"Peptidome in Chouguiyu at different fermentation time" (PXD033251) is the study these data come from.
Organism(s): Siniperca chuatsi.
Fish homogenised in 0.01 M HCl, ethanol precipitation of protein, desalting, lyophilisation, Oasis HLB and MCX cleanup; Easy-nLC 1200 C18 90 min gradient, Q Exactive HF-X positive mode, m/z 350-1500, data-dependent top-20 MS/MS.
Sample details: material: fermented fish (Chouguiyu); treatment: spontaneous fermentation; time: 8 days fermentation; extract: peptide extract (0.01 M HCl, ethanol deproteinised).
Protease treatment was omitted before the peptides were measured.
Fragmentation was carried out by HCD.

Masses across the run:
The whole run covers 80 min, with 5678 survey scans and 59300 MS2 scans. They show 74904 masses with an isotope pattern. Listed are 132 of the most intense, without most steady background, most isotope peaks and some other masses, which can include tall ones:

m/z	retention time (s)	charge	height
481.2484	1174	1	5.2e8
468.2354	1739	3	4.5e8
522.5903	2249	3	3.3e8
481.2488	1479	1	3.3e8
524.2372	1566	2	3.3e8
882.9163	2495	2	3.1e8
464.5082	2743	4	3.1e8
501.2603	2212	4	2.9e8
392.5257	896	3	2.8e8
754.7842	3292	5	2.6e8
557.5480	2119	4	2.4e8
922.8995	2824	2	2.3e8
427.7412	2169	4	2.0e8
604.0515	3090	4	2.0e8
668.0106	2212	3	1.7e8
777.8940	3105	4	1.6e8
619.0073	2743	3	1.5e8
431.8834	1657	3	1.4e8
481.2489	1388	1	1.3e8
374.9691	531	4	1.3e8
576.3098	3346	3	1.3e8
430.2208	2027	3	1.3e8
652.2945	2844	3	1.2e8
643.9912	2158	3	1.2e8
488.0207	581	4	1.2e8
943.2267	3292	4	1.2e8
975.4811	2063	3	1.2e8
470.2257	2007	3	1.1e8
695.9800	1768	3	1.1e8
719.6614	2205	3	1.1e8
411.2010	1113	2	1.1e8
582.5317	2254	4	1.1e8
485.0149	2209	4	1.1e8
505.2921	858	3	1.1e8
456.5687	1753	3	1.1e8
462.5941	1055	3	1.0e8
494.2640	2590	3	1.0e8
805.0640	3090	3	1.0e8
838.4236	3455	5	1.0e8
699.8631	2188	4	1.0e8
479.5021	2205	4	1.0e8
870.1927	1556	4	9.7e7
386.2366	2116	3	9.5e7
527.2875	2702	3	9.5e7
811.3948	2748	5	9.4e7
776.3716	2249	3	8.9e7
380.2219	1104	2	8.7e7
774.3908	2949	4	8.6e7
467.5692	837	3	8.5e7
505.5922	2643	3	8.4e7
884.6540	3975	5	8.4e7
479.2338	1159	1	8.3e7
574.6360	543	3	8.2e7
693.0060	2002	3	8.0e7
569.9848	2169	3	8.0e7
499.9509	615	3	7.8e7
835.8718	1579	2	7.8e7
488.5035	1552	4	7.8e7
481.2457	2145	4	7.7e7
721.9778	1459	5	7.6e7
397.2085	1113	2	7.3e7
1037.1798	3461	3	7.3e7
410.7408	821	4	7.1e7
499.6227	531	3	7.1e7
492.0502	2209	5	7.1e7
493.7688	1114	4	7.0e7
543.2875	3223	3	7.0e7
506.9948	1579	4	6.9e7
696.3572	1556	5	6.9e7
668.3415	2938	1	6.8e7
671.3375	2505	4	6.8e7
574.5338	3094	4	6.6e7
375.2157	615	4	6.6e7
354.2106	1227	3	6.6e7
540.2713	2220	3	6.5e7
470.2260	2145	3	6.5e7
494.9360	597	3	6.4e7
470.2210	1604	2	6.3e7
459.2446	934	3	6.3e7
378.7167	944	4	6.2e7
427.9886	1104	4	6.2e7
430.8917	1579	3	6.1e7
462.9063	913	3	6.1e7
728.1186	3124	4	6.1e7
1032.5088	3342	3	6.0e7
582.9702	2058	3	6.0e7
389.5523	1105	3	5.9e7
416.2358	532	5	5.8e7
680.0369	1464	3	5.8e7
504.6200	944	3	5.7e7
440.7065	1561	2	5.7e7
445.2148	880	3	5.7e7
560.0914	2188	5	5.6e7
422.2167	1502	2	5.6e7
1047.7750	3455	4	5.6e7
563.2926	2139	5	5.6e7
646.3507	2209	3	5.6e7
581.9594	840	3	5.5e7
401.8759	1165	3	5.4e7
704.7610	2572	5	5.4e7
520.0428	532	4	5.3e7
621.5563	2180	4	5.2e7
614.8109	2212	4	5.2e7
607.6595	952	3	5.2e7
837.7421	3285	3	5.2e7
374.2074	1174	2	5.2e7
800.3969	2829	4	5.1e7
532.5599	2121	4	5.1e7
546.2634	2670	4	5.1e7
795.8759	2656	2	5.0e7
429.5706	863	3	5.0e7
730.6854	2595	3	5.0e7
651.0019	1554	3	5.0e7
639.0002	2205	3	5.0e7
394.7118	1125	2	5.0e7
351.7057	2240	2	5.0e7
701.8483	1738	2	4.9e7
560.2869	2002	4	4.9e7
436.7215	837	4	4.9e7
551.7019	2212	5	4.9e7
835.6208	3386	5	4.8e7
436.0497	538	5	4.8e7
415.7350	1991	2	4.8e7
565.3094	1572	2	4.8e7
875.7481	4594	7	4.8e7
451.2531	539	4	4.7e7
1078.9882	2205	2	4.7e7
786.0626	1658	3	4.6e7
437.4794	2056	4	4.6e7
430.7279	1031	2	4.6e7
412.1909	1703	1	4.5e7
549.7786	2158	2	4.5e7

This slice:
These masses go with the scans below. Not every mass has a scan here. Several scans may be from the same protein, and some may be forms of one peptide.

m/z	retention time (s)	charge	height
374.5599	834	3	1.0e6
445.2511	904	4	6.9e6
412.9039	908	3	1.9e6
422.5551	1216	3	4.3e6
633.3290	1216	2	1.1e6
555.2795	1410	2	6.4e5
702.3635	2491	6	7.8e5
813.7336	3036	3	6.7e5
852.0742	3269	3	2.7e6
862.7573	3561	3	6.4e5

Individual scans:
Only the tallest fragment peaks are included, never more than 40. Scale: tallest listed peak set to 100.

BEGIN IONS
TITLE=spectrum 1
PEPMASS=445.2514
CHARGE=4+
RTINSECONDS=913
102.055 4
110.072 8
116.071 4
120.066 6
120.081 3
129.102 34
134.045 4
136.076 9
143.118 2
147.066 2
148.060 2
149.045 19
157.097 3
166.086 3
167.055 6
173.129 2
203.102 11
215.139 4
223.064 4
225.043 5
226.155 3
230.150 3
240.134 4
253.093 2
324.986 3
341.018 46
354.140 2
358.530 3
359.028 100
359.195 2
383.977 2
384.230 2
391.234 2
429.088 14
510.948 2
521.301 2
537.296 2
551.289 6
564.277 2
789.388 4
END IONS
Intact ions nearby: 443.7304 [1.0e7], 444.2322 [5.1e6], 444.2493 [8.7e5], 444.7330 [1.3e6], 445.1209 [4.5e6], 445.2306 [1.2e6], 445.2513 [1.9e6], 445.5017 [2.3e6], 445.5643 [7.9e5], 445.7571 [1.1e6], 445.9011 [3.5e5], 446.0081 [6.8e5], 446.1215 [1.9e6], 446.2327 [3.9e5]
Sequence: TKEIYAKLRDKQTPS
Estimated probability: 0.30
Other candidates: anything else [0.70]
Peak annotations:
102.06  immonium E
136.08  immonium Y
203.10  y2
230.15  b2
359.20  b3

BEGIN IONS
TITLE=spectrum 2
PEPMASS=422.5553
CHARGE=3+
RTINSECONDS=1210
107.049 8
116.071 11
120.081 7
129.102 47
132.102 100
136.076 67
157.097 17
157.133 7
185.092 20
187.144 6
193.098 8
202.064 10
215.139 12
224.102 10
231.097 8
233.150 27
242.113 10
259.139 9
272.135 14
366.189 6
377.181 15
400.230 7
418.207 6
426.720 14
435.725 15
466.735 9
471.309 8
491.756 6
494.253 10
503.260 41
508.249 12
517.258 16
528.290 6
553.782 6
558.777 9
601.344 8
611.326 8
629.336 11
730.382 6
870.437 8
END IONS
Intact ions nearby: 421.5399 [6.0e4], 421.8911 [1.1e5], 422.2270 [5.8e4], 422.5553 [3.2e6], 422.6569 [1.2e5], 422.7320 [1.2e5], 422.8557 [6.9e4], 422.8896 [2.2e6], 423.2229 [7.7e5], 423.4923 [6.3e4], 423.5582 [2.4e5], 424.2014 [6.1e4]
Sequence: RDKQTPSGYTL
Estimated probability: 0.99
Other candidates: none
Peak annotations:
132.10  y1
136.08  immonium Y
157.10  internal PS-CO
185.09  internal PS
215.14  y2-H2O
224.10  internal PSG-H2O
233.15  y2
242.11  internal PSG
272.14  b2
400.23  b3
426.72  b8-H2O++
435.73  b8++
508.25  b9-H2O++
517.26  b9++
528.29  b4
558.78  b10-H2O++
601.34  a5
611.33  b5-H2O
629.34  b5
870.44  b8

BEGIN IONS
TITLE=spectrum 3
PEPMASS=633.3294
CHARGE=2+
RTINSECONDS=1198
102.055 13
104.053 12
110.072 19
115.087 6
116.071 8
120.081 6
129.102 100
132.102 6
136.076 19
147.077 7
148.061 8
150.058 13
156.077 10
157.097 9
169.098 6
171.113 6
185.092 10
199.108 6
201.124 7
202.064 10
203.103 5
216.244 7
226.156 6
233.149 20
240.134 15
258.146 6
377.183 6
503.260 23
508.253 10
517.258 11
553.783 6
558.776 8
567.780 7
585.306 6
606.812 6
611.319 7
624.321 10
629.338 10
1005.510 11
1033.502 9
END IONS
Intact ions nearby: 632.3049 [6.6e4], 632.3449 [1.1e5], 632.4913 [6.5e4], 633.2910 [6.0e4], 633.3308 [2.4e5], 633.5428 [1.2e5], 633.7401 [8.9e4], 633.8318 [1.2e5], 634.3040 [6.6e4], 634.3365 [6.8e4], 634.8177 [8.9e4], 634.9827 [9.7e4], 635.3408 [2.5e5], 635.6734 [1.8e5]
The same neutral mass as scan 2, in a different charge state and at about the same time. The peaks in common include that scan's b5, b9++, y1 and y2.
Sequence: RDKQTPSGYTL
Estimated probability: 0.90
Other candidates: none
Peak annotations:
132.10  y1
136.08  immonium Y
233.15  y2
508.25  b9-H2O++
517.26  b9++
558.78  b10-H2O++
567.78  b10++
611.32  b5-H2O
624.32  p-H2O++
629.34  b5
1005.51  a9
1033.50  b9

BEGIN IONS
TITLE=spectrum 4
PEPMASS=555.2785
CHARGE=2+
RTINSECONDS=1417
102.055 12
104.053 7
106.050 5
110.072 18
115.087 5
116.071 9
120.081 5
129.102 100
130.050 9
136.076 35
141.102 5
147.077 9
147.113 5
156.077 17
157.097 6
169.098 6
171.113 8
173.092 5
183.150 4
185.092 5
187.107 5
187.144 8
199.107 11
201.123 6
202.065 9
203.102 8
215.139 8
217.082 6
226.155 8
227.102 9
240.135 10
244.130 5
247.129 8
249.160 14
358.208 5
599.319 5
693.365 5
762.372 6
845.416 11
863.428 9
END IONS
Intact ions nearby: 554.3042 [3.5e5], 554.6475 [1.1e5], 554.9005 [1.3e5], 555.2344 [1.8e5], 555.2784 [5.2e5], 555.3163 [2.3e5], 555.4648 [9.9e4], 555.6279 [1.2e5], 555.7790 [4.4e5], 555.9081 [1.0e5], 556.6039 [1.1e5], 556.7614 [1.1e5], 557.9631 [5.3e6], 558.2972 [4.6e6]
Sequence: KQTPSGYTLD
Estimated probability: 0.90
Other candidates: none
Peak annotations:
136.08  immonium Y
240.14  b2-NH3
247.13  y2
358.21  b3
599.32  b6
762.37  b7
845.42  b8-H2O
863.43  b8

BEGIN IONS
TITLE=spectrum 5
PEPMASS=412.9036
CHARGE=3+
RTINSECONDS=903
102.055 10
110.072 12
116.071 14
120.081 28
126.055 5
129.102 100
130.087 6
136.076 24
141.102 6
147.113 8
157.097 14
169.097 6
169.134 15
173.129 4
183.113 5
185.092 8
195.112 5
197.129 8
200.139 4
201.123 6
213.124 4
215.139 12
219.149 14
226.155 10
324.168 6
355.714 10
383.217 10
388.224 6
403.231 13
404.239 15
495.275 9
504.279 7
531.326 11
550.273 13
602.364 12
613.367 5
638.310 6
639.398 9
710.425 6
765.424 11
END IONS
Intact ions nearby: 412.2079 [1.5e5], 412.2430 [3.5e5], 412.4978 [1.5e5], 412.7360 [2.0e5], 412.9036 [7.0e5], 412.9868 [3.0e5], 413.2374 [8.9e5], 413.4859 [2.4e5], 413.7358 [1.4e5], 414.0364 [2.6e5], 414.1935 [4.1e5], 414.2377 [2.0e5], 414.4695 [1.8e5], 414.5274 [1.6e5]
Sequence: TKEIYAKLRD
Estimated probability: 0.99
Other candidates: none
Peak annotations:
102.06  immonium E
136.08  immonium Y
213.12  b2-NH3
383.22  y6++
403.23  y3
495.28  y8-H2O++
504.28  y8++
531.33  y4
602.36  y5
765.42  y6

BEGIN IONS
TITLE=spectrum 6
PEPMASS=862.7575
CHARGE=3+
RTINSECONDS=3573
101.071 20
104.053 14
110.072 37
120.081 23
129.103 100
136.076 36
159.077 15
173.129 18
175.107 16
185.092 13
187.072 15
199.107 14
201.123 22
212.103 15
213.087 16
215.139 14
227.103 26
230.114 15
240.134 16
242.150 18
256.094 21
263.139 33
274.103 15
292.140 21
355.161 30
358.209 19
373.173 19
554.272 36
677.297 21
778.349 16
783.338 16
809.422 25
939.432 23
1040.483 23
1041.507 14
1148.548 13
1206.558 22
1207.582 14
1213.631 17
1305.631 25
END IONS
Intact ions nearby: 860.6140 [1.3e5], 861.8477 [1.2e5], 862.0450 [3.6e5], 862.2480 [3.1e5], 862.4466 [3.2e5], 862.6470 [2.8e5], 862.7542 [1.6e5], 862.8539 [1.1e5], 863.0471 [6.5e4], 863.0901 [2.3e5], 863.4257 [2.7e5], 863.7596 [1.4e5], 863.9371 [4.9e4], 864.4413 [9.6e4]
Sequence: KQTPSGYTLDDVIQTGVDNPGHPF
Estimated probability: 0.90
Other candidates: none
Peak annotations:
101.07  immonium Q
110.07  immonium H
120.08  b2-H2O++
136.08  immonium Y
240.13  b2-NH3
263.14  y2
292.14  internal PGH
358.21  b3
373.17  internal TGVD
554.27  y5
783.34  y7
939.43  y9
1040.48  y10
1206.56  b11
1305.63  b12

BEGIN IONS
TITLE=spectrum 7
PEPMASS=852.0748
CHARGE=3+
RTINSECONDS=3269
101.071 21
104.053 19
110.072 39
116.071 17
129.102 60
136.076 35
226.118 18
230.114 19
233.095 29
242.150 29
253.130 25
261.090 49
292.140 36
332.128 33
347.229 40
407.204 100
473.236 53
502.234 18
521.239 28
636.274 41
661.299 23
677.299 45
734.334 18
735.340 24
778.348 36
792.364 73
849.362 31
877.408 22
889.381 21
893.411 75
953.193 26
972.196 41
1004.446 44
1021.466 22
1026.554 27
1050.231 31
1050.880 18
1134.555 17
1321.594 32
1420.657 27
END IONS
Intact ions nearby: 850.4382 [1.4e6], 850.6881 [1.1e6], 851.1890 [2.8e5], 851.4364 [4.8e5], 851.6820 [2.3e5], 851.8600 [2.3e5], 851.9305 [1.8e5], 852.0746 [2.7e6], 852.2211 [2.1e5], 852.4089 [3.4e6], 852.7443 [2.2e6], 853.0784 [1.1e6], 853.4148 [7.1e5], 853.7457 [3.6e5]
Sequence: DKQTPSGYTLDDVIQTGVDNPGHP
Estimated probability: 0.98
Other candidates: none
Peak annotations:
101.07  immonium Q
110.07  immonium H
116.07  y1
136.08  immonium Y
226.12  b2-H2O
230.11  internal QT
242.15  internal IQ
253.13  y2
292.14  y3-H2O
407.20  y4
473.24  b4
502.23  y10-H2O++
636.27  y6
661.30  b12++
735.34  y7
792.36  y8
877.41  b8
893.41  y9
1004.45  y10-NH3
1021.47  y10
1134.56  y11
1321.59  b12
1420.66  b13

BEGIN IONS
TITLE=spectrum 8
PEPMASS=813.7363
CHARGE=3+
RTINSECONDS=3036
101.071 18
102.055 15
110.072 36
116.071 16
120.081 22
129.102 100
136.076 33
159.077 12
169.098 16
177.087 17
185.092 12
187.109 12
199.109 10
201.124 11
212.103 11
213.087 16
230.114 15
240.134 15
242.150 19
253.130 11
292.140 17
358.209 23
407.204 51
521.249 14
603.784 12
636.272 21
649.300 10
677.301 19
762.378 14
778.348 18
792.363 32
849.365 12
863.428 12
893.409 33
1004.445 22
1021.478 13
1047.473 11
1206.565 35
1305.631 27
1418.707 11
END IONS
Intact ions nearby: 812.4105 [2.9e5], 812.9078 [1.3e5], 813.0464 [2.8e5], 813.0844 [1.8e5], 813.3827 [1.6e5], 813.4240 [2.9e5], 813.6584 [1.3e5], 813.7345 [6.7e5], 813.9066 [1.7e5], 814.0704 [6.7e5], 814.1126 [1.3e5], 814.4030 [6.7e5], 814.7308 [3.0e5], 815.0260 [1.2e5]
Compared with scan 7, the neutral mass is about 115.02 Da lighter. The peaks in common include scan 7's y1, y2, y4, y6, y8, y9 and y10. Shifted by that mass, divided by the ion's charge: that scan's b8 to 762.38 (b7 here), b12 to 1206.57 (b11 here), b12++ to 603.78 (b11++ here), b13 to 1305.63 (b12 here).
Sequence: KQTPSGYTLDDVIQTGVDNPGHP
Estimated probability: 0.99
Other candidates: none
Peak annotations:
101.07  immonium Q
110.07  immonium H
116.07  y1
120.08  b2-H2O++
136.08  immonium Y
159.08  internal TG
185.09  internal PS
199.11  internal TP
212.10  internal NP
230.11  internal QT
240.13  b2-NH3
242.15  internal IQ
253.13  y2
292.14  y3-H2O
358.21  b3
407.20  y4
521.25  y5
603.78  b11++
636.27  y6
762.38  b7
792.36  y8
863.43  b8
893.41  y9
1004.45  y10-NH3
1021.48  y10
1206.57  b11
1305.63  b12
1418.71  b13

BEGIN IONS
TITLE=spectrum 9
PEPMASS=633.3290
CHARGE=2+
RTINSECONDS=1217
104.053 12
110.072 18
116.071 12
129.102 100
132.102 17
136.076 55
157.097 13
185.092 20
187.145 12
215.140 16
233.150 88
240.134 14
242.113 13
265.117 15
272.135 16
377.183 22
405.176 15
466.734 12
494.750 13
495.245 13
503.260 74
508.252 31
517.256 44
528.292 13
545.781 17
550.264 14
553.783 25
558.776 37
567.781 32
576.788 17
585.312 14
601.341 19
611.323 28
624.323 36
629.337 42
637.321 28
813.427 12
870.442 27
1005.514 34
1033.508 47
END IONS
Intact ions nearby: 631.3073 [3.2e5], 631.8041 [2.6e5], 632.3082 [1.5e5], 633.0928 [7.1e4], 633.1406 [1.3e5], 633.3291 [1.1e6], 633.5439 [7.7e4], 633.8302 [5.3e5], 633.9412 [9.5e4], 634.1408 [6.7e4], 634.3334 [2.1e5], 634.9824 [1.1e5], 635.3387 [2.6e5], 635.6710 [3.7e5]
Same neutral mass as scan 2, at another charge and at about the same time. Recurring here: that scan's b2, b4, b5, b8, b9++, y1 and y2.
Sequence: RDKQTPSGYTL
Estimated probability: 0.99
Other candidates: none
Peak annotations:
132.10  y1
136.08  immonium Y
157.10  internal PS-CO
185.09  internal PS
215.14  y2-H2O
233.15  y2
242.11  internal PSG
265.12  internal YT
272.14  b2
405.18  internal PSGY
508.25  b9-H2O++
517.26  b9++
528.29  b4
558.78  b10-H2O++
567.78  b10++
601.34  a5
611.32  b5-H2O
624.32  p-H2O++
629.34  b5
637.32  y6
813.43  b7
870.44  b8
1005.51  a9
1033.51  b9

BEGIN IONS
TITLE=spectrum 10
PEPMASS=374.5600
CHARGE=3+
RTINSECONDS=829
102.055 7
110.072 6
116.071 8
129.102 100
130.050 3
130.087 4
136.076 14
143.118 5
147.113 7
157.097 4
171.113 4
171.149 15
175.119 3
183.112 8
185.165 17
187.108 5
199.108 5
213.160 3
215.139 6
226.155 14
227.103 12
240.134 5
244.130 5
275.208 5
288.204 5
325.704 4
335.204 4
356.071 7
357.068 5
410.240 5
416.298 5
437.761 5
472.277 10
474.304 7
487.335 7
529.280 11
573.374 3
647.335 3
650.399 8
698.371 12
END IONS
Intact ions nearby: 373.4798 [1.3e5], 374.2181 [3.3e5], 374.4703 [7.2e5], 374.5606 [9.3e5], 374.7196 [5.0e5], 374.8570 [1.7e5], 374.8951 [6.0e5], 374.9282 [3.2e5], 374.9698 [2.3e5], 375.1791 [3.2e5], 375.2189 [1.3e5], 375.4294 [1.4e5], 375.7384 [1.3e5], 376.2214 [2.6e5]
Relative to scan 5, this peptide measures about 115.03 Da lighter. Moved by the same mass, divided by the ion's charge: that scan's y3 to 288.20 (y2 here), y4 to 416.30 (y3 here), y5 to 487.34 (y4 here), y6 to 650.40 (y5 here), y6++ to 325.70 (y5++ here).
Sequence: TKEIYAKLR
Estimated probability: 0.99
Other candidates: none
Peak annotations:
102.06  immonium E
136.08  immonium Y
175.12  y1
288.20  y2
325.70  y5++
416.30  y3
437.76  y7-H2O++
472.28  b4
487.34  y4
650.40  y5

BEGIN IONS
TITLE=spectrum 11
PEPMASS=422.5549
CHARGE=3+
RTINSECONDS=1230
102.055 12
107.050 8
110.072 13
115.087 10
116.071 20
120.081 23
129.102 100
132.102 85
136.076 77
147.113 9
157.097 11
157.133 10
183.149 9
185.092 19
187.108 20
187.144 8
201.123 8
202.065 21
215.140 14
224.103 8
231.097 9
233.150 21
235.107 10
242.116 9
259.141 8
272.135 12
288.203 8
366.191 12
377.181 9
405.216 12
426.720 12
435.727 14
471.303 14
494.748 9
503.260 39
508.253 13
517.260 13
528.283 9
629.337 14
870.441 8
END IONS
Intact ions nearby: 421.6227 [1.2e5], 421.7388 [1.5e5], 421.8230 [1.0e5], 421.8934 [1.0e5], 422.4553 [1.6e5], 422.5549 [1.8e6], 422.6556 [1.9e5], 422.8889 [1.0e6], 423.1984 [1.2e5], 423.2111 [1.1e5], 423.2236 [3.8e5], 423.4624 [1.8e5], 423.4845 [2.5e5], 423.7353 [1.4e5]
The same neutral mass as scan 9, in a different charge state and at about the same time. Shared peaks include scan 9's b2, b4, b5, b8, b9++, y1 and y2.
Sequence: RDKQTPSGYTL
Estimated probability: 0.99
Other candidates: none
Peak annotations:
132.10  y1
136.08  immonium Y
215.14  y2-H2O
224.10  internal PSG-H2O
233.15  y2
242.12  internal PSG
272.14  b2
426.72  b8-H2O++
435.73  b8++
508.25  b9-H2O++
517.26  b9++
528.28  b4
629.34  b5
870.44  b8

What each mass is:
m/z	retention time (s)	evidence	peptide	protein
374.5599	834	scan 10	TKEIYAKLR	creatine kinase (C7ASM1)
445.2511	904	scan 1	TKEIYAKLRDKQTPS (only a guess)	creatine kinase (C7ASM1), if the peptide is right
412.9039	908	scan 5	TKEIYAKLRD	creatine kinase (C7ASM1)
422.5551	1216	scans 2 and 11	RDKQTPSGYTL	creatine kinase (C7ASM1)
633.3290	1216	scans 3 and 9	RDKQTPSGYTL	creatine kinase (C7ASM1)
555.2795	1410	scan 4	KQTPSGYTLD	creatine kinase (C7ASM1)
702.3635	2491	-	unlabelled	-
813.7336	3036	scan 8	KQTPSGYTLDDVIQTGVDNPGHP	creatine kinase (C7ASM1)
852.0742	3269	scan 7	DKQTPSGYTLDDVIQTGVDNPGHP	creatine kinase (C7ASM1)
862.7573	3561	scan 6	KQTPSGYTLDDVIQTGVDNPGHPF	creatine kinase (C7ASM1)

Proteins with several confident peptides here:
- Scans 2, 3, 4, 5, 6, 7, 8, 9, 10 and 11: 7 peptides of creatine kinase (C7ASM1, Siniperca chuatsi). These scans cover residues 35-68 of its 381 residues. Scan 1 may belong here too.